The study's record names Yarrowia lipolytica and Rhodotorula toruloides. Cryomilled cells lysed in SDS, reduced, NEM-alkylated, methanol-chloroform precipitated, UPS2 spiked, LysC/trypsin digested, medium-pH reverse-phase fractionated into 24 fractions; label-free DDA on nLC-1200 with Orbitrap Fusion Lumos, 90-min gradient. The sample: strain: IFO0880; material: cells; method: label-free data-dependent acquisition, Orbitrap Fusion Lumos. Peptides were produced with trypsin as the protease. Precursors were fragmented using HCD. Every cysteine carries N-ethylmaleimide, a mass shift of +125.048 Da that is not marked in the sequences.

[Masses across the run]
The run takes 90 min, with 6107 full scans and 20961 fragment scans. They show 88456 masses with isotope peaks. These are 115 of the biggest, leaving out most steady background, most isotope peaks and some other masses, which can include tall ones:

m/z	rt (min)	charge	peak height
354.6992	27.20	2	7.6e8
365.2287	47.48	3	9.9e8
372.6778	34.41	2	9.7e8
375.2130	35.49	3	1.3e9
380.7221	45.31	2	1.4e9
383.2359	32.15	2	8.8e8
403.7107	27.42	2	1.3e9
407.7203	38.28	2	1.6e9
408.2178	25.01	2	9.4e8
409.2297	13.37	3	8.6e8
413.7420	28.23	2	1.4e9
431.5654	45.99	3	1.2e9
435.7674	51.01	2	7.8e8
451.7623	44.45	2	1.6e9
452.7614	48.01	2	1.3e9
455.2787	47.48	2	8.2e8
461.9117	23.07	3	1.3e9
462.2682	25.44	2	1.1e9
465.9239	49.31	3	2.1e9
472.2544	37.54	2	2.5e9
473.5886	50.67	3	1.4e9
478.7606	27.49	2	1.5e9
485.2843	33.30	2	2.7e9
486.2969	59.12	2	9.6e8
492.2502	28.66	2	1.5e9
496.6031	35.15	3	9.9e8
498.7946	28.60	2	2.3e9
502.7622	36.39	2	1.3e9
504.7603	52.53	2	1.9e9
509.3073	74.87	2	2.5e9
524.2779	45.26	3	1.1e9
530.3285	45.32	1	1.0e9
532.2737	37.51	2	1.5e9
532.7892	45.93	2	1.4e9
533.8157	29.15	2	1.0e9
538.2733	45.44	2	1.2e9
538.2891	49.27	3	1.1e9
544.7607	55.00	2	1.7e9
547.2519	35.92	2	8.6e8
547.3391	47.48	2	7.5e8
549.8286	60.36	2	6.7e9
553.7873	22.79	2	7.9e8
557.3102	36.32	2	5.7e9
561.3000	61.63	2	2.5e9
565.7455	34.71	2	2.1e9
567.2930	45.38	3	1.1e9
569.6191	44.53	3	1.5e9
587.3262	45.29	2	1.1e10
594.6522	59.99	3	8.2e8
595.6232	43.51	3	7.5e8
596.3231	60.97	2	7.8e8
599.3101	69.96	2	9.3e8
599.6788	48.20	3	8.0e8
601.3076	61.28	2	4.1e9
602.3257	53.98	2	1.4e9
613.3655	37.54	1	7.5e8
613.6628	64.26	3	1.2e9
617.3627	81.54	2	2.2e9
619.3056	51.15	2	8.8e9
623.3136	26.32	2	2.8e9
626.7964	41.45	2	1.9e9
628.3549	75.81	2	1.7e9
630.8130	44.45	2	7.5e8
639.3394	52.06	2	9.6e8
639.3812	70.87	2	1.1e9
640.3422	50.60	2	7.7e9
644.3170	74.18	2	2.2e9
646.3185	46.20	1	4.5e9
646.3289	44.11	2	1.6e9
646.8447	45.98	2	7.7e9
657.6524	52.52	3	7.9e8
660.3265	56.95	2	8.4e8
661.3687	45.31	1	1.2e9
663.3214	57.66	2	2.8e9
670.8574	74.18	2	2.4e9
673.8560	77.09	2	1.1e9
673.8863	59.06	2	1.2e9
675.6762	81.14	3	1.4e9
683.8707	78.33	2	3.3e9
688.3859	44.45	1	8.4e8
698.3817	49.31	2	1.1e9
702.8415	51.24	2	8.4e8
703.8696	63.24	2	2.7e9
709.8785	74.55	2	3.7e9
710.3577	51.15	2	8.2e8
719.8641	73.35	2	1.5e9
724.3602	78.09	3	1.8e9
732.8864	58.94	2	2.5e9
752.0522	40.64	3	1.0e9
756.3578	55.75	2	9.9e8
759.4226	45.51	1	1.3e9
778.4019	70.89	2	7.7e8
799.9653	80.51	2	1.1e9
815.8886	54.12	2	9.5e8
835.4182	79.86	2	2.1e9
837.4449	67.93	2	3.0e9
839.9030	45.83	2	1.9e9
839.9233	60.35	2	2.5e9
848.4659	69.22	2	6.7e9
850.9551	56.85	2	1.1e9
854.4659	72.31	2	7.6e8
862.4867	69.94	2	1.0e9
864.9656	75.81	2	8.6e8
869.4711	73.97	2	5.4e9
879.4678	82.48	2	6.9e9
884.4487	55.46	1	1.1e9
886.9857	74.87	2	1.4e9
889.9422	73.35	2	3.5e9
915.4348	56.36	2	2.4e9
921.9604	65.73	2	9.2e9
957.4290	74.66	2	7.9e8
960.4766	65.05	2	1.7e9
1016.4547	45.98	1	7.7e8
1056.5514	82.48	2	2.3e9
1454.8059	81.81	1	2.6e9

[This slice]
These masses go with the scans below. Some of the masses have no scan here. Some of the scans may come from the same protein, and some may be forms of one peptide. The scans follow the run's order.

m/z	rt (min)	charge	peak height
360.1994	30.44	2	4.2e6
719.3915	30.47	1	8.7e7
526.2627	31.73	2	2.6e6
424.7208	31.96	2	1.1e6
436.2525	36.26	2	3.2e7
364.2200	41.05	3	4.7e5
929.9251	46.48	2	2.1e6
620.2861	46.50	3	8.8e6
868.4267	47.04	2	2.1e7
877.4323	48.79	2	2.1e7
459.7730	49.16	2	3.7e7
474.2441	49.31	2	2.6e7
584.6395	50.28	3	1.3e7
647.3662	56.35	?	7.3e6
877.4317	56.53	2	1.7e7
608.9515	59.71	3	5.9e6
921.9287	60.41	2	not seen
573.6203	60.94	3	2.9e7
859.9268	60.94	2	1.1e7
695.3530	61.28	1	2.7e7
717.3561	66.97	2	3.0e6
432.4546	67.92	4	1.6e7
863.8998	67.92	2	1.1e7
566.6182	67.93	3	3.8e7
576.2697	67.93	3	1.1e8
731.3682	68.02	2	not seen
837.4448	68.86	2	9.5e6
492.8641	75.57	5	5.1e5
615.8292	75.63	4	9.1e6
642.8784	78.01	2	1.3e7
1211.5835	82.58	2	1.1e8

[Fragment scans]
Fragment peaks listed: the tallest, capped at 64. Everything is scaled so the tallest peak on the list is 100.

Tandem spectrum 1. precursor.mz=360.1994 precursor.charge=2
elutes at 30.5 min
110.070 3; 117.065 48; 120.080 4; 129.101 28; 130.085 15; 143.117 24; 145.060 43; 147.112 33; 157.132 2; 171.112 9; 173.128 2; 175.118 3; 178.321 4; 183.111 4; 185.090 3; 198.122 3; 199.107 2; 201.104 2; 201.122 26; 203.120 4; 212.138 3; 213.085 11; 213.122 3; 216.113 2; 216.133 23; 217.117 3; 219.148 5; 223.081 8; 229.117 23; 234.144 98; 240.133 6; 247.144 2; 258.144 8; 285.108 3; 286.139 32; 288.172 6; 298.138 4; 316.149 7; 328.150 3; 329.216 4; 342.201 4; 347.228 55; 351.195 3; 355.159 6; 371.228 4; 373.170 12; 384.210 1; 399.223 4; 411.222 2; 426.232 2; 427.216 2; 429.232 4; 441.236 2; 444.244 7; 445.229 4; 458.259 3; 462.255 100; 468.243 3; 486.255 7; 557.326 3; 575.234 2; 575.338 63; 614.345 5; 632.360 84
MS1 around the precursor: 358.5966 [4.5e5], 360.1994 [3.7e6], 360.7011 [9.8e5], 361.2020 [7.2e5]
Peptide candidates:
- SGLDLSK (almost certain, 99%)
From: Iron-sulfur cluster biogenesis chaperone, mitochondrial (RHTO0S_10e00210g, A0A061B5K6)
Interpreted peaks:
ion	m/z
a2	117.07
y1-H2O	129.10
y1-NH3	130.09
int GL-CO	143.12
b2	145.06
y1	147.11
int GL	171.11
int LS-CO	173.13
int LS-H2O	183.11
int LS	201.12
y2-H2O	216.13
y2-NH3	217.12
int LD	229.12
y2	234.14
b3-H2O	240.13
b3	258.14
int GLD	286.14
y5 2+	288.17
int DLS-H2O	298.14
int DLS	316.15
y3-H2O	329.22
int LDL	342.20
y3	347.23
prec-H2O 2+	351.20
b4-H2O	355.16
b4	373.17
int GLDL	399.22
int LDLS	429.23
y4-H2O	444.24
y4-NH3	445.23
a5	458.26
y4	462.26
b5-H2O	468.24
b5	486.26
y5-H2O	557.33
y5	575.34
y6-H2O	614.35
y6	632.36

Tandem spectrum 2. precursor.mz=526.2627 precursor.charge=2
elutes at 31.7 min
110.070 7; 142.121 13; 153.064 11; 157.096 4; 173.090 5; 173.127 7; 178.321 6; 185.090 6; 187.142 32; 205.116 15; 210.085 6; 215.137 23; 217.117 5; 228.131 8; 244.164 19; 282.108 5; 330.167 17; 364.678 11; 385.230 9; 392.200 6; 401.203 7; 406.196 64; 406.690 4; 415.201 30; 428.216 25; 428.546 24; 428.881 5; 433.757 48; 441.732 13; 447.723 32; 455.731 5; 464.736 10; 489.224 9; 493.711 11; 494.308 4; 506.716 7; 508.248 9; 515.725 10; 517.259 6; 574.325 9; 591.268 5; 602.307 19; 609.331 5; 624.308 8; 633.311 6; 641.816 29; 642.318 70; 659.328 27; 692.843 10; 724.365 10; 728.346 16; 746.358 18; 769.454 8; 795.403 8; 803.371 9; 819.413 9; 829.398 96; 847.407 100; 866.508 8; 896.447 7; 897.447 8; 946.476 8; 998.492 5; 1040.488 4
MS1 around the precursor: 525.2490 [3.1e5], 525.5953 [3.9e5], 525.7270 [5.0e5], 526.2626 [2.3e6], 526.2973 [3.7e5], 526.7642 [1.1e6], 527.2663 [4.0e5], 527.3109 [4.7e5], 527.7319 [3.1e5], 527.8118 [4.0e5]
Peptide candidates:
- RNMSLGSTVS (almost certain, 99%)
From: Galactose oxidase (FGENESH: predicted gene_13.137, A0A0K3CT90)
Interpreted peaks:
ion	m/z
y2	205.12
b6 2+	330.17
b7-H2O 2+	364.68
b8-H2O 2+	415.20
b9-H2O 2+	464.74
b4	489.22
prec-H2O 2+	517.26
b5	602.31
b6	659.33
b7-H2O	728.35
b7	746.36
a8	819.41
b8-H2O	829.40
b8	847.41
b9	946.48

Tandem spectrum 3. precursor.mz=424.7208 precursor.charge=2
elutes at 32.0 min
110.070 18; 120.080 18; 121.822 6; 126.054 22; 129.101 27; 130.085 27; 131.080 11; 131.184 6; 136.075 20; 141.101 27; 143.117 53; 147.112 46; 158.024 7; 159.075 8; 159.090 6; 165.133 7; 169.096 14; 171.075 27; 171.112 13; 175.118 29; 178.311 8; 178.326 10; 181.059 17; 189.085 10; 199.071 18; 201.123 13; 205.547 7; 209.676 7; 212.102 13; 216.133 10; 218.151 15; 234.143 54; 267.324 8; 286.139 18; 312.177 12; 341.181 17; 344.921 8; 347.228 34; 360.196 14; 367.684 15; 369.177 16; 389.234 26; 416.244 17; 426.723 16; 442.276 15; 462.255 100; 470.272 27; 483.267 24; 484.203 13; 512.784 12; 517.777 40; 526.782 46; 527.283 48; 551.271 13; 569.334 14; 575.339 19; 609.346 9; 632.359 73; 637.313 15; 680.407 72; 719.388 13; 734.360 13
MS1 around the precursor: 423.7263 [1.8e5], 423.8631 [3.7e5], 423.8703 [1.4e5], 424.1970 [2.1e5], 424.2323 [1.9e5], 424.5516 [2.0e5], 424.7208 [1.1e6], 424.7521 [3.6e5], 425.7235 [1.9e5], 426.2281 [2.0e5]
Against scan 1, this peptide measures about 129.04 Da heavier. Recurring here: that scan's y1, y2, y3, y4, y5 and y6.
Peptide candidates:
- ESGLDLSK (almost certain, 99%)
From: Iron-sulfur cluster biogenesis chaperone, mitochondrial (RHTO0S_10e00210g, A0A061B5K6)
Interpreted peaks:
ion	m/z
y1-H2O	129.10
y1-NH3	130.09
y1	147.11
a2	189.09
b2-H2O	199.07
y2-H2O	216.13
y2	234.14
int GLD	286.14
y3	347.23
y7 2+	360.20
b4-H2O	369.18
y4	462.26
b5-H2O	484.20
y5	575.34
y6	632.36
y7	719.39

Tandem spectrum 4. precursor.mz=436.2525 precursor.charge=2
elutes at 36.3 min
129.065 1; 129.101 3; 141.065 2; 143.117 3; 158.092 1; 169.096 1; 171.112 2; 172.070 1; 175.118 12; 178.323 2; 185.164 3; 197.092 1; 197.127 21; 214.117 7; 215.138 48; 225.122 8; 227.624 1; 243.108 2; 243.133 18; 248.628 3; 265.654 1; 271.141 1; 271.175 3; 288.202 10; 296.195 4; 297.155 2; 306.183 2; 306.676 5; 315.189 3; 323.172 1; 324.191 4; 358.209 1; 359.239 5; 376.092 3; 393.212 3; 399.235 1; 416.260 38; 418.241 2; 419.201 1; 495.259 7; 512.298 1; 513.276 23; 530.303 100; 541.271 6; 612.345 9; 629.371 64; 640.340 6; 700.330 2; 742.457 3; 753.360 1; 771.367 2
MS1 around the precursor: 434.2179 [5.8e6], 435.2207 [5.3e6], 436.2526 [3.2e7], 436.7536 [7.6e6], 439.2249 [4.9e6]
Peptide candidates:
- ELVNGALR (almost certain, 99%)
From: RHTO0S01e10836g1_1 (RHTO0S_01e10836g, A0A061AKZ3)
Interpreted peaks:
ion	m/z
int GA	129.07
y1-NH3	158.09
int NG	172.07
y1	175.12
int VN	214.12
a2	215.14
b2-H2O	225.12
int NGA	243.11
b2	243.13
y5 2+	265.65
int VNG	271.14
y2-NH3	271.18
y2	288.20
y6-NH3 2+	306.68
y6 2+	315.19
b3-H2O	324.19
y3	359.24
y4-NH3	399.24
y4	416.26
b5-H2O	495.26
y5	530.30
y6-NH3	612.35
y6	629.37
y7	742.46

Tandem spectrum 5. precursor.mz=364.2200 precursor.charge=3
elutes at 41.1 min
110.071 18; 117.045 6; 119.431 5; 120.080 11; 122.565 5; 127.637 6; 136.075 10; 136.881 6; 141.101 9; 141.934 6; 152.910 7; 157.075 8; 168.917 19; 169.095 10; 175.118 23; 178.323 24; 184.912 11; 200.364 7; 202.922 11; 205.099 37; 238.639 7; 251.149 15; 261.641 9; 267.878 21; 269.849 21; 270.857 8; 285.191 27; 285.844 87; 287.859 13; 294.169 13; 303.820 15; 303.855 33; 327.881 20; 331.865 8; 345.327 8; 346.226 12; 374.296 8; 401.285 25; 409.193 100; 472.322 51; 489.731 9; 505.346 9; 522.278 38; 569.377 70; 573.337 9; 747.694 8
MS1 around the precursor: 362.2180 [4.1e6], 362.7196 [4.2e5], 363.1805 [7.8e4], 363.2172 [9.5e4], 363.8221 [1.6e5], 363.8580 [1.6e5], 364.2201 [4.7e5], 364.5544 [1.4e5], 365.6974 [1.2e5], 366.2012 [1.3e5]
Peptide candidates:
- RHDLPALLR (almost certain, 99%)
From: Nucleoporin Nup120/160-domain containing protein (FGENESH: predicted gene_9.395, A0A0K3CJT4)
Interpreted peaks:
ion	m/z
immonium H	110.07
int PA-CO	141.10
int PA	169.10
y1	175.12
b3 2+	205.10
b4 2+	261.64
y5 2+	285.19
b2	294.17
y3	401.29
b3	409.19
y4	472.32
b4	522.28
y5	569.38

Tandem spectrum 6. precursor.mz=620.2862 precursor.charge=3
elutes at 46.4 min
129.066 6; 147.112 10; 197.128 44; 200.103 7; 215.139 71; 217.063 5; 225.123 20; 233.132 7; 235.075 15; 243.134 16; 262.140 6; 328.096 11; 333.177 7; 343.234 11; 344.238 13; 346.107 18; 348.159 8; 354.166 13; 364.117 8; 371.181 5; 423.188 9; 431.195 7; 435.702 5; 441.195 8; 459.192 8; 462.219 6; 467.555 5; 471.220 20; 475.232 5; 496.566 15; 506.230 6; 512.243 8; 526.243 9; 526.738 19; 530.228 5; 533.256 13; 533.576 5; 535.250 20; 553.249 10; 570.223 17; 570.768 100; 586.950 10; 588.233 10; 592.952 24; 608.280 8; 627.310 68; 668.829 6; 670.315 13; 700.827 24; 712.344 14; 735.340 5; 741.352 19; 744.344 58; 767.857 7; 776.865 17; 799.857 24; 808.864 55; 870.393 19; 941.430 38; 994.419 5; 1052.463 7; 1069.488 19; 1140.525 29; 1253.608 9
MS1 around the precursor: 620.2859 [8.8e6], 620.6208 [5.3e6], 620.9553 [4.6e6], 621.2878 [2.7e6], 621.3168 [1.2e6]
Peptide candidates:
- EIESM(+15.99)IAQAEAHAEADK (almost certain, 99%)
From: Iron-sulfur cluster biogenesis chaperone, mitochondrial (RHTO0S_10e00210g, A0A061B5K6)
Interpreted peaks:
ion	m/z
y1	147.11
int AQ	200.10
a2	215.14
int SM(+15.99)-H2O	217.06
b2-H2O	225.12
int SM(+15.99)	235.08
b2	243.13
y2	262.14
y3	333.18
int ESM(+15.99)-H2O	346.11
int SM(+15.99)I	348.16
b3-H2O	354.17
int ESM(+15.99)	364.12
y7 2+	371.18
y8 2+	435.70
b4-H2O	441.20
y4	462.22
y9 2+	471.22
y14 3+	496.57
y10-H2O 2+	526.24
y10-NH3 2+	526.74
y5	533.26
y10 2+	535.25
y11 2+	570.77
b5-H2O	588.23
y12 2+	627.31
y13-CH4SO 2+	668.83
y6	670.32
y13 2+	700.83
y14-CH4SO 2+	712.34
y14-H2O 2+	735.34
y7	741.35
y14 2+	744.34
y15-CH4SO 2+	776.87
y15-H2O 2+	799.86
y15 2+	808.86
y8	870.39
y9	941.43
y10-NH3	1052.46
y10	1069.49
y11	1140.53
y12	1253.61

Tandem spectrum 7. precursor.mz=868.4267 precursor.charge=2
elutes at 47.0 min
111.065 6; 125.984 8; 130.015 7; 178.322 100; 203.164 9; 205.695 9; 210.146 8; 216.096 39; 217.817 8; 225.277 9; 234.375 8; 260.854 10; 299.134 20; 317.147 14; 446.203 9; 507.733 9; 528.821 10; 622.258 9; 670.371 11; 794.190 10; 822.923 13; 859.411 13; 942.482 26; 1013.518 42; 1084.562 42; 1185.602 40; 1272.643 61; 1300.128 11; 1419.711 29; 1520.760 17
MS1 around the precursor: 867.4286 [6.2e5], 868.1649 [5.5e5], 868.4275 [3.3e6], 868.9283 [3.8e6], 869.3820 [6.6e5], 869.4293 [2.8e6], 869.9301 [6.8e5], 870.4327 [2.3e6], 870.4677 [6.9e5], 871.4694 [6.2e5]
Peptide candidates:
- SQTFSTAADGQT(-18.01)AVEIK (less likely, 20%)
- SQTFSTAADGQTAVE(-18.01)IK (less likely, 10%)
Positional isomers that this scan does not fully resolve.
From: Iron-sulfur cluster biogenesis chaperone, mitochondrial (RHTO0S_10e00210g, A0A061B5K6), if the peptide is right
Interpreted peaks under the best match:
ion	m/z
b2	216.10
b3-H2O	299.13
b3	317.15
b4-H2O	446.20
prec-H2O 2+	859.41
y9	942.48
y10	1013.52
y11	1084.56
y12	1185.60
y13	1272.64
y14	1419.71
y15	1520.76

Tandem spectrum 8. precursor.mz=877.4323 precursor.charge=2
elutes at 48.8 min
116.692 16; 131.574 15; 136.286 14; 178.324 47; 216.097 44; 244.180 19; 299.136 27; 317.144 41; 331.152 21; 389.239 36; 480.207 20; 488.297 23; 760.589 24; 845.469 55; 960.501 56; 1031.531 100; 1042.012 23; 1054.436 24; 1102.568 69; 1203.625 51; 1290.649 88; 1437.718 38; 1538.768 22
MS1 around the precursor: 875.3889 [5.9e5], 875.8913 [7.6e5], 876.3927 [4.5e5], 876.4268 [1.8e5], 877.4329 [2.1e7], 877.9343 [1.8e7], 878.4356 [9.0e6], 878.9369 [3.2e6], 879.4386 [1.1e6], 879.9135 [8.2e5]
Peptide candidates:
- SQTFSTAADGQTAVEIK (almost certain, 99%)
From: Iron-sulfur cluster biogenesis chaperone, mitochondrial (RHTO0S_10e00210g, A0A061B5K6)
Interpreted peaks:
ion	m/z
b2	216.10
b3-H2O	299.14
b3	317.14
y3	389.24
y8	845.47
y9	960.50
y10	1031.53
y11	1102.57
y12	1203.63
y13	1290.65
y14	1437.72
y15	1538.77

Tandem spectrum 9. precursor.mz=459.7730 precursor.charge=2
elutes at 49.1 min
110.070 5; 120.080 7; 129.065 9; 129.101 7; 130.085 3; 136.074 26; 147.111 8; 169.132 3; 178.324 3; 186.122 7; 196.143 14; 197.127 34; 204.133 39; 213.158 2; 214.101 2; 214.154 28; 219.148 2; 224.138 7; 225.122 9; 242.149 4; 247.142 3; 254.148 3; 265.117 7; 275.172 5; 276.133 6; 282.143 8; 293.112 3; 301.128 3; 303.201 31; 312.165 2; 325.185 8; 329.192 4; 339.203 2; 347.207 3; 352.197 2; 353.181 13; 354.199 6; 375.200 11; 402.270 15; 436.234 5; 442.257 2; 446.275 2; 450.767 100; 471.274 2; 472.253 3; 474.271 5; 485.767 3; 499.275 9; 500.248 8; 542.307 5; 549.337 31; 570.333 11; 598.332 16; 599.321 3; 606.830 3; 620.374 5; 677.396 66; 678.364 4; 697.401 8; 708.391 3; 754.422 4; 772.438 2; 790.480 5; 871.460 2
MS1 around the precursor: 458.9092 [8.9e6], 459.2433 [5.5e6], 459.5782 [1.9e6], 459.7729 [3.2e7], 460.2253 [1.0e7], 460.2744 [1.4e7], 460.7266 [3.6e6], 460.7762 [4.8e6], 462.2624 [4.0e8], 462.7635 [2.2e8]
Peptide candidates:
- QIGAFVVGK (almost certain, 99%)
From: Iron-sulfur cluster biogenesis chaperone, mitochondrial (RHTO0S_10e00210g, A0A061B5K6)
Interpreted peaks:
ion	m/z
immonium F	120.08
int GA	129.07
y1-H2O	129.10
y1-NH3	130.09
y1	147.11
y2-H2O	186.12
y2	204.13
a2	214.15
int FV-CO	219.15
b2-H2O	224.14
b2-NH3	225.12
b2	242.15
int FV	247.14
y5 2+	275.17
int GAF	276.13
b3-NH3	282.14
y3	303.20
y7 2+	339.20
b4-H2O	352.20
b4-NH3	353.18
int GAFV	375.20
y4	402.27
prec-H2O 2+	450.77
b5-NH3	500.25
y5	549.34
b6-H2O	598.33
b6-NH3	599.32
y6	620.37
y7	677.40
b7-H2O	697.40
b8-H2O	754.42
b8	772.44
y8	790.48

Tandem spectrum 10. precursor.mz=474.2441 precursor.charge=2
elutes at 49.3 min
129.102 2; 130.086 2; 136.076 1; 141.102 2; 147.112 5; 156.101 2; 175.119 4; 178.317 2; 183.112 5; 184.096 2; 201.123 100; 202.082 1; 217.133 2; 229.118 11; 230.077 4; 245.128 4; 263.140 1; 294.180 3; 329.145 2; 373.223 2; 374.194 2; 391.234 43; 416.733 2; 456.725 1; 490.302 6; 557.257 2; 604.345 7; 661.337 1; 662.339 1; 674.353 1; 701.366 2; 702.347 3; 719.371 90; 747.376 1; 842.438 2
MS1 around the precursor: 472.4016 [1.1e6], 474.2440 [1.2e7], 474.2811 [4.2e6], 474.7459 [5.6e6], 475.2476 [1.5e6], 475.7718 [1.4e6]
Peptide candidates:
- DLN(+0.98)NVPFK (almost certain, 98%)
From: Iron-sulfur cluster biogenesis chaperone, mitochondrial (RHTO0S_10e00210g, A0A061B5K6)
Interpreted peaks:
ion	m/z
y1-H2O	129.10
y1-NH3	130.09
y1	147.11
a2	201.12
int N(+0.98)N-CO	202.08
int PF-CO	217.13
b2	229.12
int N(+0.98)N	230.08
int PF	245.13
y2	294.18
int N(+0.98)NV	329.15
y3-H2O	373.22
y3	391.23
y7 2+	416.73
y4	490.30
b5	557.26
y5	604.35
y6-NH3	702.35
y6	719.37

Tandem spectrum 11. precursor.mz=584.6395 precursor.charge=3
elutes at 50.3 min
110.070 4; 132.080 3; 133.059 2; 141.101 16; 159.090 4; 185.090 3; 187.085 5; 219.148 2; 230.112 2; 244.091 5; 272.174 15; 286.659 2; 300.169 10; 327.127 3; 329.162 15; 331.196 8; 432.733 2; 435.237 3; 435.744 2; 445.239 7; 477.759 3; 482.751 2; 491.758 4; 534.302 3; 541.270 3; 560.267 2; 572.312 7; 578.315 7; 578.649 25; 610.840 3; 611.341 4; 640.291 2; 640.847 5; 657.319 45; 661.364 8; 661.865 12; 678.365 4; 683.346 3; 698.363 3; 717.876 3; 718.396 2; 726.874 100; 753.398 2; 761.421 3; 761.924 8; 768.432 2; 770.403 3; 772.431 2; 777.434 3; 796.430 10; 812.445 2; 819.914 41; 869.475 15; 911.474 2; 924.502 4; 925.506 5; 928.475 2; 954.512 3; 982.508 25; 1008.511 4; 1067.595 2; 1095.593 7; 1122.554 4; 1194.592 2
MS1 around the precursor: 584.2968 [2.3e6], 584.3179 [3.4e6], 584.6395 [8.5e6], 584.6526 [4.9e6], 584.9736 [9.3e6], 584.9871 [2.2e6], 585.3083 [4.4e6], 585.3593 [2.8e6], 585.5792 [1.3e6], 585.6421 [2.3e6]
Peptide candidates:
- LWGDRPVSAIPDNPSK (almost certain, 99%)
From: Galactose oxidase (FGENESH: predicted gene_13.137, A0A0K3CT90)
Interpreted peaks:
ion	m/z
immonium W	159.09
int PS	185.09
a2	272.17
b2	300.17
int PDN	327.13
y6 2+	329.16
y3	331.20
y4	445.24
b9-H2O 2+	482.75
b9 2+	491.76
y5	560.27
y6-NH3	640.29
y12 2+	640.85
y6	657.32
y13 2+	698.36
y14-H2O 2+	717.88
y14 2+	726.87
y7	770.40
y15 2+	819.91
b8	911.47
y9	928.48
a9	954.51
b9	982.51
a10	1067.60
b10	1095.59

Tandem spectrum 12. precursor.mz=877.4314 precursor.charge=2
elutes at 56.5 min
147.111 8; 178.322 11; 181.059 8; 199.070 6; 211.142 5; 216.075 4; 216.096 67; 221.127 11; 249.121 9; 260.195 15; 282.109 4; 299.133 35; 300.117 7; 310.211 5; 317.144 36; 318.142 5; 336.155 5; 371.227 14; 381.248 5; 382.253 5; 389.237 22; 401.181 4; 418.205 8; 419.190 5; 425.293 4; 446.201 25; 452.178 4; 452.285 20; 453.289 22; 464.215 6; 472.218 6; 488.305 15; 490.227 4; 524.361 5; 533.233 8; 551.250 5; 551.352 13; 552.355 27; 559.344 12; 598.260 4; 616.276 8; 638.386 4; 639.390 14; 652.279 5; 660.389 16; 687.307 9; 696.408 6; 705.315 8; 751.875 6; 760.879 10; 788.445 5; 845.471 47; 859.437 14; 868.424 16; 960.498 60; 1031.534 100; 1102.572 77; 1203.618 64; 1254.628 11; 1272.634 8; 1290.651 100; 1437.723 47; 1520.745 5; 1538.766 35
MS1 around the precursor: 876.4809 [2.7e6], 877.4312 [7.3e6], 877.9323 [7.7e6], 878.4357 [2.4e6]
The same precursor as scan 8, but 8 min later. Shared peaks include that scan's y8, y9, y10, y11, y12, y13, y14 and y15.
Peptide candidates:
- SQTFSTAADGQTAVEIK (almost certain, 99%)
From: Iron-sulfur cluster biogenesis chaperone, mitochondrial (RHTO0S_10e00210g, A0A061B5K6)
Interpreted peaks:
ion	m/z
y1	147.11
b2-NH3	199.07
b2	216.10
int TF-CO	221.13
int TF	249.12
y2	260.20
b3-H2O	299.13
b3-NH3	300.12
b3	317.14
int TFS-H2O	318.14
int TFS	336.16
y3-H2O	371.23
y3	389.24
b4-H2O	446.20
b4	464.22
y4	488.31
b5-H2O	533.23
b5	551.25
y5	559.34
y6	660.39
b7-H2O	705.32
y15-H2O 2+	760.88
y7	788.45
y8	845.47
prec-H2O 2+	868.42
y9	960.50
y10	1031.53
y11	1102.57
y12	1203.62
y13-H2O	1272.63
y13	1290.65
y14	1437.72
y15-H2O	1520.75
y15	1538.77

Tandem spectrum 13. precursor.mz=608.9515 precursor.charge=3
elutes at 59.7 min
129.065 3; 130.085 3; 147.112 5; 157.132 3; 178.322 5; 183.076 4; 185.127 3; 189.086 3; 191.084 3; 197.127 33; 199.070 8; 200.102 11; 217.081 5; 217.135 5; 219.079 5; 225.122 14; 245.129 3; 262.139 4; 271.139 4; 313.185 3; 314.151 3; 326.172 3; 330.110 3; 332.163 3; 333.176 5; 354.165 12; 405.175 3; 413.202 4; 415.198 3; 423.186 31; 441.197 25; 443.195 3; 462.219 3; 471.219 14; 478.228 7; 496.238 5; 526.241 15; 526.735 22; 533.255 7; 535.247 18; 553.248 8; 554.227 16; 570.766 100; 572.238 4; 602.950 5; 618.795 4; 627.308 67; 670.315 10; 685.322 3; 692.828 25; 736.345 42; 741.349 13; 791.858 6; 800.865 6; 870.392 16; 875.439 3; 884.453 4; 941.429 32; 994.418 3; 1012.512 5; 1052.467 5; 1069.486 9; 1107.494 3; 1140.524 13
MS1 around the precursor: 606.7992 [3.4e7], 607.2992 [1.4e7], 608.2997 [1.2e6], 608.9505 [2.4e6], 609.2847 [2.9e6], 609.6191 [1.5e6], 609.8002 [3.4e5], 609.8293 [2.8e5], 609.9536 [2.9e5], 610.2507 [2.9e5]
Peptide candidates:
- E(-18.01)IESMIAQAEAHAEADK (about even, 50%)
- EIE(-18.01)SMIAQAEAHAEADK (about even, 40%)
Positional isomers that this scan does not fully resolve.
From: Iron-sulfur cluster biogenesis chaperone, mitochondrial (RHTO0S_10e00210g, A0A061B5K6)
Interpreted peaks under the best match:
ion	m/z
y1-NH3	130.09
y1	147.11
int IA-CO	157.13
int IA	185.13
int ES-CO	189.09
int SM-CO	191.08
a2	197.13
int ES-H2O	199.07
int AQ	200.10
int ES	217.08
int MI-CO	217.14
int SM	219.08
b2	225.12
int MI	245.13
y2	262.14
int AQA	271.14
int IAQ	313.19
int SMI-H2O	314.15
a3	326.17
int SMI	332.16
y3	333.18
b3	354.17
a4	413.20
b4-H2O	423.19
b4	441.20
y4	462.22
y9 2+	471.22
y10-H2O 2+	526.24
y10-NH3 2+	526.74
y5	533.26
y10 2+	535.25
b5-H2O	554.23
y11 2+	570.77
b5	572.24
prec-H2O 3+	602.95
y12-NH3 2+	618.80
y12 2+	627.31
y6	670.32
b6	685.32
y13 2+	692.83
y14 2+	736.35
y7	741.35
y15-H2O 2+	791.86
y15 2+	800.87
y8	870.39
y9	941.43
y10-NH3	1052.47
y10	1069.49
y11	1140.52

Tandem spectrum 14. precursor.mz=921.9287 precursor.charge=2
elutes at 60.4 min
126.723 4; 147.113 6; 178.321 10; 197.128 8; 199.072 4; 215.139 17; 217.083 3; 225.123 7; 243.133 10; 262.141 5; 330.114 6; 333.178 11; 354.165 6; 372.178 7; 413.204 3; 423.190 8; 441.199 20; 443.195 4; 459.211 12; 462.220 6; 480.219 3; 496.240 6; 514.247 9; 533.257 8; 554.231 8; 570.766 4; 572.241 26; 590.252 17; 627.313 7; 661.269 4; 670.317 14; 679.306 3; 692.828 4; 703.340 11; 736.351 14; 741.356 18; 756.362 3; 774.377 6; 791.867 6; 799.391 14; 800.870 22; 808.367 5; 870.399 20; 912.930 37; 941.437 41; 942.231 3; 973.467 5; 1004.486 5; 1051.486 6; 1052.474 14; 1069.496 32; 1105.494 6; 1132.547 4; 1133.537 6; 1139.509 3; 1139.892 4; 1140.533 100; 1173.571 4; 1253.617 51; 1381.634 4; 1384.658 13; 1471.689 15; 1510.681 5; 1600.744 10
Against scan 6, this peptide measures about 15.99 Da lighter. Shared peaks include scan 6's y7, y8, y9, y10, y11, y11 2+, y12 and y12 2+. Moved by the same mass, divided by the ion's charge: scan 6's y13 2+ to 692.83, y14 2+ to 736.35, y15 2+ to 800.87.
Peptide candidates:
- EIESMIAQAEAHAEADK (almost certain, 99%)
From: Iron-sulfur cluster biogenesis chaperone, mitochondrial (RHTO0S_10e00210g, A0A061B5K6)
Interpreted peaks:
ion	m/z
y1	147.11
int ES-H2O	199.07
a2	215.14
int ES	217.08
b2-H2O	225.12
b2	243.13
y2	262.14
y3	333.18
b3-H2O	354.17
b3	372.18
b4-H2O	441.20
b4	459.21
y4	462.22
y5	533.26
y11 2+	570.77
b5-H2O	572.24
b5	590.25
y12 2+	627.31
y6	670.32
y13 2+	692.83
b6	703.34
y14 2+	736.35
y7	741.36
b7-H2O	756.36
b7	774.38
y15-H2O 2+	791.87
y15 2+	800.87
y8	870.40
prec-H2O 2+	912.93
y9	941.44
b9	973.47
y10-H2O	1051.49
y10-NH3	1052.47
y10	1069.50
y11	1140.53
y12	1253.62
y13	1384.66
y14	1471.69
b14	1510.68
y15	1600.74

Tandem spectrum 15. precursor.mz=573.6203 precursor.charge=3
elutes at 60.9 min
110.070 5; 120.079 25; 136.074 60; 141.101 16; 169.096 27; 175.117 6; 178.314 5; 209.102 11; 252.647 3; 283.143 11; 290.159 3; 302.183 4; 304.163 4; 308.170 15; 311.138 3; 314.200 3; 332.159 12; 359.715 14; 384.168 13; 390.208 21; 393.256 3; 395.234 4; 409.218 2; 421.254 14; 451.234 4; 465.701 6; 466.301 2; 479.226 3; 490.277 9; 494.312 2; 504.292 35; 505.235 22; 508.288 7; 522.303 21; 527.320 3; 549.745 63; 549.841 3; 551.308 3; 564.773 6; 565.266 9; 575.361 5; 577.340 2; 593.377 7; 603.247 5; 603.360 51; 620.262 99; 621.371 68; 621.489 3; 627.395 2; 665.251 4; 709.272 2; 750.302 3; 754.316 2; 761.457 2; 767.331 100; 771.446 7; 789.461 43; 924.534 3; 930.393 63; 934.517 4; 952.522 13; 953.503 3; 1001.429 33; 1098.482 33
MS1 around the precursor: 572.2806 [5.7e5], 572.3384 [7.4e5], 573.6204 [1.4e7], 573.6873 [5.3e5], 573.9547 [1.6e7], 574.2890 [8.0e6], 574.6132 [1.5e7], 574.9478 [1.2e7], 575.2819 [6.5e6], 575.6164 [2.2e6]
Peptide candidates:
- HAVITVPAYFN(+0.98)DSQR (almost certain, 99%)
From: Iron-sulfur cluster biogenesis chaperone, mitochondrial (RHTO0S_10e00210g, A0A061B5K6)
Interpreted peaks:
ion	m/z
immonium H	110.07
immonium F	120.08
immonium Y	136.07
int PA-CO	141.10
int PA	169.10
y1	175.12
b2	209.10
b5-H2O 2+	252.65
int YF-CO	283.14
b3-H2O	290.16
b6-H2O 2+	302.18
b3	308.17
int YF	311.14
int PAY	332.16
b7 2+	359.72
y6 2+	384.17
y3	390.21
b8 2+	395.23
b4	421.25
y7 2+	465.70
int PAYF	479.23
b5-H2O	504.29
y4	505.24
b5	522.30
y9 2+	549.75
a6	593.38
b6-H2O	603.36
y5	620.26
b6	621.37
y6-NH3	750.30
y6	767.33
b8-H2O	771.45
b8	789.46
a9	924.53
y7	930.39
b9-H2O	934.52
b9	952.52
y8	1001.43
y9	1098.48

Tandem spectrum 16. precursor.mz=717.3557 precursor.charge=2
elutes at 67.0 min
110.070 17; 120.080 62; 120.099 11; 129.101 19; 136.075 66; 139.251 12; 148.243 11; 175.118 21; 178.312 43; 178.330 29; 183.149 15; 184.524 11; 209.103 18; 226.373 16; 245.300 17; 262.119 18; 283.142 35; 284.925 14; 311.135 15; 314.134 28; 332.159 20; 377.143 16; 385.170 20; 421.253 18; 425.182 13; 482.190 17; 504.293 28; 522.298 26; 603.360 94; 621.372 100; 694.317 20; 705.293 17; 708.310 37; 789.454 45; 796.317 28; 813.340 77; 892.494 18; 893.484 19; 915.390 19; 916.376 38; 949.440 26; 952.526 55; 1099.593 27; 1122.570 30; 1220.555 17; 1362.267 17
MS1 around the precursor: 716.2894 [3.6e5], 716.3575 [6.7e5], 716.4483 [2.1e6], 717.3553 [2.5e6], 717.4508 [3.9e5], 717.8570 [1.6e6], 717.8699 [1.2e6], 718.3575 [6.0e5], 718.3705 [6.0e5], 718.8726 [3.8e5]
Against scan 15, the neutral mass is about 285.14 Da lighter. Recurring here: that scan's b2, b4, b5, b6, b8 and b9. Shifted by that mass: scan 15's y6 to 482.19 (y4 here), y9 to 813.34 (y7 here).
Peptide candidates:
- HAVITVPAYFNDS (almost certain, 99%)
From: Iron-sulfur cluster biogenesis chaperone, mitochondrial (RHTO0S_10e00210g, A0A061B5K6)
Interpreted peaks:
ion	m/z
immonium H	110.07
immonium F	120.08
immonium Y	136.08
b2	209.10
int FN	262.12
int PAY	332.16
int FND	377.14
b4	421.25
int YFN	425.18
y4	482.19
b5-H2O	504.29
b5	522.30
b6-H2O	603.36
b6	621.37
b8	789.45
y7-NH3	796.32
y7	813.34
b9	952.53
b10	1099.59

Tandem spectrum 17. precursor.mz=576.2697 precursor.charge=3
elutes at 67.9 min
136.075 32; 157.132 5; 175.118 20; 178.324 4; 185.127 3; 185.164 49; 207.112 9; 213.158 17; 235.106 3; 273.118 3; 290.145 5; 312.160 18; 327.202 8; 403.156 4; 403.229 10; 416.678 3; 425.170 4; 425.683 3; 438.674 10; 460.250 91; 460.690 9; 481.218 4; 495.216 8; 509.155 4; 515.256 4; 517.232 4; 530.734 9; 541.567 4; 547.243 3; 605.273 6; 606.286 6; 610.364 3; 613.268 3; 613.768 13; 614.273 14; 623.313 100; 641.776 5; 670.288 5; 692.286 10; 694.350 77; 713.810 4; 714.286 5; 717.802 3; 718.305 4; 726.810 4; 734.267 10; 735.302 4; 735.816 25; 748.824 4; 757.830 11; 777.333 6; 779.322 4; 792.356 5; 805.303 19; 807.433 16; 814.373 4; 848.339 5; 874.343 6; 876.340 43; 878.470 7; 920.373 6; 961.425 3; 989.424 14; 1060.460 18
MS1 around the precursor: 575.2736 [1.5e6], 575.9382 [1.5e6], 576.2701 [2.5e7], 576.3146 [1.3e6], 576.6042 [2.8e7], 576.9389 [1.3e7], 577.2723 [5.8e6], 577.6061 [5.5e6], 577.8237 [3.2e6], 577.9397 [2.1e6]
Peptide candidates:
- VINEPTAAALAYGLDR with an iron(III) ion in place of three protons (+52.911 Da); the site is not settled (highly likely, 90%)
From: Iron-sulfur cluster biogenesis chaperone, mitochondrial (RHTO0S_10e00210g, A0A061B5K6)
Interpreted peaks:
ion	m/z
immonium Y	136.08
int AL-CO	157.13
y1	175.12
int AL	185.13
a2	185.16
int AY-CO	207.11
b2	213.16
int AY	235.11
y2-NH3	273.12
y2	290.15
y5 2+	312.16
b3	327.20
y3	403.23
y4	460.25
b4	509.16
y5-NH3	606.29
y5	623.31
y13-NH3 2+	692.29
y6	694.35
y14-H2O 2+	748.82
y14 2+	757.83
y7	807.43
y15 2+	814.37
y8	878.47
b9	920.37

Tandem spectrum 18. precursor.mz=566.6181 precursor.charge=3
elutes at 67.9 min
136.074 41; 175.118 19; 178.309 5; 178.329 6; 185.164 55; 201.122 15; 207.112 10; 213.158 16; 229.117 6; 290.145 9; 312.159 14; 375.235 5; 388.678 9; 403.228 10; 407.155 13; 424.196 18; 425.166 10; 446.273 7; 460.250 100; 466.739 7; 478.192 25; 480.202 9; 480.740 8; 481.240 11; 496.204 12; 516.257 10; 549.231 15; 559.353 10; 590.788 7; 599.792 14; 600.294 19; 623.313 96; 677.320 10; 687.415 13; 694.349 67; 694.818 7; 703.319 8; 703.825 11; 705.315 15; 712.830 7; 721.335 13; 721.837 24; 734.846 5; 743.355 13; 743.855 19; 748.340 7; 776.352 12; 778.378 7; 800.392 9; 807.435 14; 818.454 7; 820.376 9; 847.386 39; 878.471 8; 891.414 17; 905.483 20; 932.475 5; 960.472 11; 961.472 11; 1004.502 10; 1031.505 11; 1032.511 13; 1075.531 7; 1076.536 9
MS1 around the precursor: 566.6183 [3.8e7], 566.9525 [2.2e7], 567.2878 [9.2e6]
Compared with scan 17, the neutral mass is about 28.95 Da lighter. The peaks in common include that scan's y2, y3, y4, y5, y5 2+, y6, y7 and y8. Shifted by that mass: scan 17's b4 to 480.20, b9 to 891.41.
Peptide candidates:
- VINEPTAAALAYGLDR with an aluminium ion in place of three protons (+23.958 Da) (unlocalised) (highly likely, 90%)
From: Iron-sulfur cluster biogenesis chaperone, mitochondrial (RHTO0S_10e00210g, A0A061B5K6)
Interpreted peaks:
ion	m/z
immonium Y	136.07
y1	175.12
a2	185.16
int LD-CO	201.12
b2	213.16
int LD	229.12
y2	290.15
y5 2+	312.16
y3	403.23
y4	460.25
y9-NH3 2+	466.74
b4	480.20
y5	623.31
y6-NH3	677.32
y6	694.35
y7	807.44
b8	820.38
y8	878.47
b9	891.41
y9-NH3	932.48
b10	1004.50
b11	1075.53
b11 M+1	1076.54

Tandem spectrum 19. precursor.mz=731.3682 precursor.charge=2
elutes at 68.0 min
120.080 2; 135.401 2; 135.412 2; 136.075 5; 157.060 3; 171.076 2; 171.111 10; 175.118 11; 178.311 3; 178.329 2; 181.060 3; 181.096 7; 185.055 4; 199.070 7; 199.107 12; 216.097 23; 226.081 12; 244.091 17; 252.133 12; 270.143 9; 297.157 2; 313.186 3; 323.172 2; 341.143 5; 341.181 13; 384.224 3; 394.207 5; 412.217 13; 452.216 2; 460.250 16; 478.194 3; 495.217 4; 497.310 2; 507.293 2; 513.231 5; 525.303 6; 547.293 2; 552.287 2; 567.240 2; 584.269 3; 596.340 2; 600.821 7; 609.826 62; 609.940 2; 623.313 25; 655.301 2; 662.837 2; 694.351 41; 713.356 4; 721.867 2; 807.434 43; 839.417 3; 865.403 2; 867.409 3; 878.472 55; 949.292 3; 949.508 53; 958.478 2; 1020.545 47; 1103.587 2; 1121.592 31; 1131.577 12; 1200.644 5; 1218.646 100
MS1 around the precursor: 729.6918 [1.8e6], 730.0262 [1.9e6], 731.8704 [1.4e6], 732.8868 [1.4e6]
Against scan 18, the neutral mass is about 236.11 Da lighter. The peaks in common include scan 18's y1, y4, y5, y6, y7 and y8. Moved by the same mass: that scan's b4 to 244.09 (b2 here), b8 to 584.27 (b6 here), b9 to 655.30 (b7 here), b11 to 839.42 (b9 here).
Peptide candidates:
- NEPTAAALAYGLDR (almost certain, 99%)
From: Iron-sulfur cluster biogenesis chaperone, mitochondrial (RHTO0S_10e00210g, A0A061B5K6)
Interpreted peaks:
ion	m/z
immonium Y	136.08
int GL	171.11
y1	175.12
int PT-H2O	181.10
int PT	199.11
a2	216.10
b2-H2O	226.08
b2	244.09
int PTA-H2O	252.13
int PTA	270.14
b3	341.14
int PTAA	341.18
int PTAAA	412.22
y4	460.25
b5-H2O	495.22
b5	513.23
int PTAAAL	525.30
b6-NH3	567.24
b6	584.27
y12-H2O 2+	600.82
y12 2+	609.83
y5	623.31
b7	655.30
y6	694.35
y7	807.43
b9	839.42
y8	878.47
y9	949.51
y10	1020.55
y11-H2O	1103.59
y11	1121.59
y12-H2O	1200.64
y12	1218.65

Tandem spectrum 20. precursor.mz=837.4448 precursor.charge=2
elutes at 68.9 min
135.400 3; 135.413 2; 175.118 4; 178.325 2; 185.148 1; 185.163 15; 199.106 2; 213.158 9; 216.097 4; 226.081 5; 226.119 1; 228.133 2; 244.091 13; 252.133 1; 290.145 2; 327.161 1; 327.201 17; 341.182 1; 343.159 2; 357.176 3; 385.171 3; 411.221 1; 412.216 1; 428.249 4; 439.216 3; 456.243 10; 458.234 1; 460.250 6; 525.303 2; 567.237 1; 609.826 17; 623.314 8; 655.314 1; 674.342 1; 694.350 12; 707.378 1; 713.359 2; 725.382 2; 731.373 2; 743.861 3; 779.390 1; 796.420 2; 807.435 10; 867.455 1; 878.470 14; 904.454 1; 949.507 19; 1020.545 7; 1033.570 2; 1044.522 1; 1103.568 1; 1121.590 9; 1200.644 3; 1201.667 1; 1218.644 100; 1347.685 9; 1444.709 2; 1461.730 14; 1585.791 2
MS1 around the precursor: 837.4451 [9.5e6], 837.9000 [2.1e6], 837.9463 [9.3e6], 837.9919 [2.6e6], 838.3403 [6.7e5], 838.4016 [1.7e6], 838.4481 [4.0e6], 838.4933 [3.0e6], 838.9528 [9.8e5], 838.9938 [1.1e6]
Relative to scan 18, this peptide measures about 23.96 Da lighter. The peaks in common include scan 18's b2, y1, y2, y4, y5, y6, y7 and y8. Moved by the same mass: that scan's b4 to 456.24, b8 to 796.42, b9 to 867.46.
Peptide candidates:
- VINEPTAAALAYGLDR (almost certain, 99%)
From: Iron-sulfur cluster biogenesis chaperone, mitochondrial (RHTO0S_10e00210g, A0A061B5K6)
Interpreted peaks:
ion	m/z
y1	175.12
a2	185.16
int PT	199.11
b2	213.16
int NE-CO	216.10
int NE-H2O	226.08
int IN	228.13
int NE	244.09
y2	290.15
b3	327.20
int PTAA	341.18
int INE	357.18
int PTAAA	412.22
a4	428.25
b4-NH3	439.22
b4	456.24
y4	460.25
int PTAAAL	525.30
y12 2+	609.83
y5	623.31
y13 2+	674.34
y6	694.35
b7	725.38
y14 2+	731.37
b8-NH3	779.39
b8	796.42
y7	807.44
b9	867.46
y8	878.47
y9	949.51
y10	1020.55
b11-H2O	1033.57
y11	1121.59
y12-H2O	1200.64
y12	1218.64
y13	1347.69
y14-NH3	1444.71
y14	1461.73

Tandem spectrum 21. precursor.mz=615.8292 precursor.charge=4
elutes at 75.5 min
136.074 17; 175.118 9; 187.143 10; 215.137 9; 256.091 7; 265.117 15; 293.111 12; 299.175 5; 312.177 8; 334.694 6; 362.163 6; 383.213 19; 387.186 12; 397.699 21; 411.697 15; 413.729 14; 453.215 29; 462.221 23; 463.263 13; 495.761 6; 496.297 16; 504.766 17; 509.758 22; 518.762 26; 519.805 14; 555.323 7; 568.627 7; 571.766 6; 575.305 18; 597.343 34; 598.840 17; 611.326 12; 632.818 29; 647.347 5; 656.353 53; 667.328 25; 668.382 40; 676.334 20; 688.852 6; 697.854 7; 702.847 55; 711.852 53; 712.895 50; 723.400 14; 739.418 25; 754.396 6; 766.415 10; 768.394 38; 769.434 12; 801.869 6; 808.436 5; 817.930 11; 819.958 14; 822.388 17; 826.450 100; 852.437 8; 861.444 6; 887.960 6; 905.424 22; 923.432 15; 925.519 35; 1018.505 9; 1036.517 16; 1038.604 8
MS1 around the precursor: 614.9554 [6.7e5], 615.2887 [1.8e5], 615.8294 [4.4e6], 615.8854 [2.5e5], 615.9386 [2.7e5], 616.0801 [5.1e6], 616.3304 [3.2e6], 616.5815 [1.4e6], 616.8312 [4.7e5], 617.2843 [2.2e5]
Peptide candidates:
- YEVHHGVTILDSALVSAATLAHR (almost certain, 99%)
From: RHTO0S01e10836g1_1 (RHTO0S_01e10836g, A0A061AKZ3)
Interpreted peaks:
ion	m/z
immonium Y	136.07
y1	175.12
int TI-CO	187.14
int TI	215.14
a2	265.12
b2	293.11
y5 2+	299.18
y2	312.18
y6 2+	334.69
b6 2+	362.16
y3	383.21
int LDSA	387.19
b7 2+	411.70
y8 2+	413.73
b8-H2O 2+	453.22
b8 2+	462.22
y9 2+	463.26
y4	496.30
b9-H2O 2+	509.76
b9 2+	518.76
y10 2+	519.81
y11 2+	555.32
b10 2+	575.31
y5	597.34
y12 2+	598.84
prec-H2O 4+	611.33
b11 2+	632.82
y13-H2O 2+	647.35
y13 2+	656.35
b12-H2O 2+	667.33
y6	668.38
b12 2+	676.33
b13-H2O 2+	702.85
b13 2+	711.85
y14 2+	712.90
y21 3+	723.40
y7	739.42
y22 3+	766.42
b14 2+	768.39
y15 2+	769.43
y8-H2O	808.44
b15 2+	817.93
y16 2+	819.96
b7	822.39
y8	826.45
b16-H2O 2+	852.44
b16 2+	861.44
b17-H2O 2+	887.96
b8-H2O	905.42
b8	923.43
y9	925.52
b9-H2O	1018.51
b9	1036.52
y10	1038.60

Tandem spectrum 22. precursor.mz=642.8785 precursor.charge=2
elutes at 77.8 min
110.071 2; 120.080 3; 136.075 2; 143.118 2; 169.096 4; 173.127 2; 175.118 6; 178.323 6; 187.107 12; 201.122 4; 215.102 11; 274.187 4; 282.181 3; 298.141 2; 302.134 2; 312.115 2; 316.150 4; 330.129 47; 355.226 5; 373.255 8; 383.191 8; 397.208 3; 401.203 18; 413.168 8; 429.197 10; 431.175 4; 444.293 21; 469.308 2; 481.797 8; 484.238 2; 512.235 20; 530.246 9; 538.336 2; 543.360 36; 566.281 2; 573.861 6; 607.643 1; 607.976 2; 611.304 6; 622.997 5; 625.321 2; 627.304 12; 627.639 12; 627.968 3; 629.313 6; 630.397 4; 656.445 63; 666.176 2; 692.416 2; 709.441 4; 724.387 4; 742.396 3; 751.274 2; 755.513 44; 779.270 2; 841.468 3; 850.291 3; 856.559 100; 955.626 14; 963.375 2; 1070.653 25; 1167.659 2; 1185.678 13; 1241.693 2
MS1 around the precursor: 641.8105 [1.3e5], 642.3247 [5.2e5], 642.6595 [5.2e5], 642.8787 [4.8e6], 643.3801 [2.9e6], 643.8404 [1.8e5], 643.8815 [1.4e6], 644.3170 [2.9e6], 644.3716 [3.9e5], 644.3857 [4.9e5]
Peptide candidates:
- VDDVTVLVAVVR (almost certain, 99%)
From: Protein phosphatase (AAT19DRAFT_15654, A0A2T0A7V8)
Interpreted peaks:
ion	m/z
int VT-CO	173.13
y1	175.12
a2	187.11
int VT	201.12
b2	215.10
y2	274.19
int DVT-H2O	298.14
a3	302.13
b3-H2O	312.12
int DVT	316.15
b3	330.13
y3	373.26
a4	401.20
b4	429.20
int DDVT	431.18
y4	444.29
y9-H2O 2+	469.31
b5-H2O	512.24
b5	530.25
y5	543.36
b6-H2O	611.30
b6	629.31
y6	656.45
b7-H2O	724.39
b7	742.40
y7	755.51
b8	841.47
y8	856.56
y9	955.63
y10	1070.65
y11	1185.68

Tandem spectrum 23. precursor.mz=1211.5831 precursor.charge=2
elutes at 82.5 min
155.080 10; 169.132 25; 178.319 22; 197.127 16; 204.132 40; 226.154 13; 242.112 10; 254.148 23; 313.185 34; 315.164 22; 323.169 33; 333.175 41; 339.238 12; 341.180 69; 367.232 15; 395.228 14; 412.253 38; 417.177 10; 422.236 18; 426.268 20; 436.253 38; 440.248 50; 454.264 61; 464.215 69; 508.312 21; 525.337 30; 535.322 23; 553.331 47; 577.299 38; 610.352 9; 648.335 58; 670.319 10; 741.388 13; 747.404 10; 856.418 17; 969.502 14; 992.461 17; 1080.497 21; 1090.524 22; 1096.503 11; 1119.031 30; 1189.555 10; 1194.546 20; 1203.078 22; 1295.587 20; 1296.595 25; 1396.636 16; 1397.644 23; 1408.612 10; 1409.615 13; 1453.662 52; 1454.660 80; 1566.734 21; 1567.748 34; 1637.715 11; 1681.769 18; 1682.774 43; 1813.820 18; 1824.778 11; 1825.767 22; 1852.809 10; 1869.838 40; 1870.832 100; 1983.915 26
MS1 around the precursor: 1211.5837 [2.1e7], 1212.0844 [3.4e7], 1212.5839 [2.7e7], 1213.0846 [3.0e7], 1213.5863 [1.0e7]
Peptide candidates:
- VSGPVIGM(+15.99)DLGTTNSCVALMEGK isolated at M+2 (highly likely, 90%)
From: Iron-sulfur cluster biogenesis chaperone, mitochondrial (RHTO0S_10e00210g, A0A061B5K6)
Interpreted peaks:
ion	m/z
y2	204.13
int SGP	242.11
int GPV	254.15
a4	313.19
y3-H2O	315.16
b4-H2O	323.17
y3	333.18
b4	341.18
int GPVI	367.23
a5	412.25
b5-H2O	422.24
b5	440.25
y4	464.22
a6	525.34
b6-H2O	535.32
b6	553.33
y5	577.30
b7	610.35
y6	648.34
y7	747.40
y20-NH3 2+	1080.50

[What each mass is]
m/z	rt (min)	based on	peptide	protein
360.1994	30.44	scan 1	SGLDLSK	Iron-sulfur cluster biogenesis chaperone, mitochondrial (A0A061B5K6)
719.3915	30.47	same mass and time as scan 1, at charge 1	SGLDLSK	Iron-sulfur cluster biogenesis chaperone, mitochondrial (A0A061B5K6)
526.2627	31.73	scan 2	RNMSLGSTVS	Galactose oxidase (A0A0K3CT90)
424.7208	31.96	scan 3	ESGLDLSK	Iron-sulfur cluster biogenesis chaperone, mitochondrial (A0A061B5K6)
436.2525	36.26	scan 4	ELVNGALR	RHTO0S01e10836g1_1 (A0A061AKZ3)
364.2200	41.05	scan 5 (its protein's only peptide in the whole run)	RHDLPALLR	Nucleoporin Nup120/160-domain containing protein (A0A0K3CJT4) (rests on one peptide)
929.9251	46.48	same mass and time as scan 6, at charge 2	EIESM(+15.99)IAQAEAHAEADK	Iron-sulfur cluster biogenesis chaperone, mitochondrial (A0A061B5K6)
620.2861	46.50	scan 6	EIESM(+15.99)IAQAEAHAEADK	Iron-sulfur cluster biogenesis chaperone, mitochondrial (A0A061B5K6)
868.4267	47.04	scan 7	SQTFSTAADGQT(-18.01)AVEIK (only a guess)	Iron-sulfur cluster biogenesis chaperone, mitochondrial (A0A061B5K6), if the peptide is right
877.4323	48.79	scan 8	SQTFSTAADGQTAVEIK	Iron-sulfur cluster biogenesis chaperone, mitochondrial (A0A061B5K6)
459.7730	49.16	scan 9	QIGAFVVGK	Iron-sulfur cluster biogenesis chaperone, mitochondrial (A0A061B5K6)
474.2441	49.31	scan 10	DLN(+0.98)NVPFK	Iron-sulfur cluster biogenesis chaperone, mitochondrial (A0A061B5K6)
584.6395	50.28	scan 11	LWGDRPVSAIPDNPSK	Galactose oxidase (A0A0K3CT90)
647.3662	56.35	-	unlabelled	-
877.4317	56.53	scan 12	SQTFSTAADGQTAVEIK	Iron-sulfur cluster biogenesis chaperone, mitochondrial (A0A061B5K6)
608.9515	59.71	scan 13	E(-18.01)IESMIAQAEAHAEADK (site uncertain)	Iron-sulfur cluster biogenesis chaperone, mitochondrial (A0A061B5K6)
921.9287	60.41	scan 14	EIESMIAQAEAHAEADK	Iron-sulfur cluster biogenesis chaperone, mitochondrial (A0A061B5K6)
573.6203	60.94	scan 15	HAVITVPAYFN(+0.98)DSQR	Iron-sulfur cluster biogenesis chaperone, mitochondrial (A0A061B5K6)
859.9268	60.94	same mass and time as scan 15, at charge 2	HAVITVPAYFN(+0.98)DSQR	Iron-sulfur cluster biogenesis chaperone, mitochondrial (A0A061B5K6)
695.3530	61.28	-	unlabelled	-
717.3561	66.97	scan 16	HAVITVPAYFNDS	Iron-sulfur cluster biogenesis chaperone, mitochondrial (A0A061B5K6)
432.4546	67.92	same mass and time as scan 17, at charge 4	VINEPTAAALAYGLDR + an iron(III) ion in place of three protons (+52.911 Da) (site open)	Iron-sulfur cluster biogenesis chaperone, mitochondrial (A0A061B5K6)
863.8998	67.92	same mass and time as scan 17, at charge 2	VINEPTAAALAYGLDR, carrying an iron(III) ion in place of three protons (+52.911 Da) at an undetermined site	Iron-sulfur cluster biogenesis chaperone, mitochondrial (A0A061B5K6)
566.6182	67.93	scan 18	VINEPTAAALAYGLDR with an aluminium ion in place of three protons (+23.958 Da); the site is not settled	Iron-sulfur cluster biogenesis chaperone, mitochondrial (A0A061B5K6)
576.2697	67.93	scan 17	VINEPTAAALAYGLDR and an iron(III) ion in place of three protons (+52.911 Da), position not fixed by the fragments	Iron-sulfur cluster biogenesis chaperone, mitochondrial (A0A061B5K6)
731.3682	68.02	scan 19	NEPTAAALAYGLDR	Iron-sulfur cluster biogenesis chaperone, mitochondrial (A0A061B5K6)
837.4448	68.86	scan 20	VINEPTAAALAYGLDR	Iron-sulfur cluster biogenesis chaperone, mitochondrial (A0A061B5K6)
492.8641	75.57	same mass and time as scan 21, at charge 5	YEVHHGVTILDSALVSAATLAHR	RHTO0S01e10836g1_1 (A0A061AKZ3)
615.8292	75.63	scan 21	YEVHHGVTILDSALVSAATLAHR	RHTO0S01e10836g1_1 (A0A061AKZ3)
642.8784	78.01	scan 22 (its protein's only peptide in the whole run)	VDDVTVLVAVVR	Protein phosphatase (A0A2T0A7V8) (rests on one peptide)
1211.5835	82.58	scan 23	VSGPVIGM(+15.99)DLGTTNSCVALMEGK isolated at M+2	Iron-sulfur cluster biogenesis chaperone, mitochondrial (A0A061B5K6)

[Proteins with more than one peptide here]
- Scans 1, 3, 6, 8, 9, 10, 12, 13, 14, 15, 16, 17, 18, 19, 20 and 23: 11 peptides of Iron-sulfur cluster biogenesis chaperone, mitochondrial (RHTO0S_10e00210g, A0A061B5K6). These scans cover residues 31-53, 116-123, 145-153, 168-182, 199-214, 273-280, 449-465 and 537-553 of its 660 residues. Scan 7 may belong here too.
- Scans 2 and 11: 2 peptides of Galactose oxidase (FGENESH: predicted gene_13.137, A0A0K3CT90). These scans cover residues 121-136 and 614-623 of its 840 residues.
- Scans 4 and 21: 2 peptides of RHTO0S01e10836g1_1 (RHTO0S_01e10836g, A0A061AKZ3). These scans cover residues 361-383 and 759-766 of its 910 residues.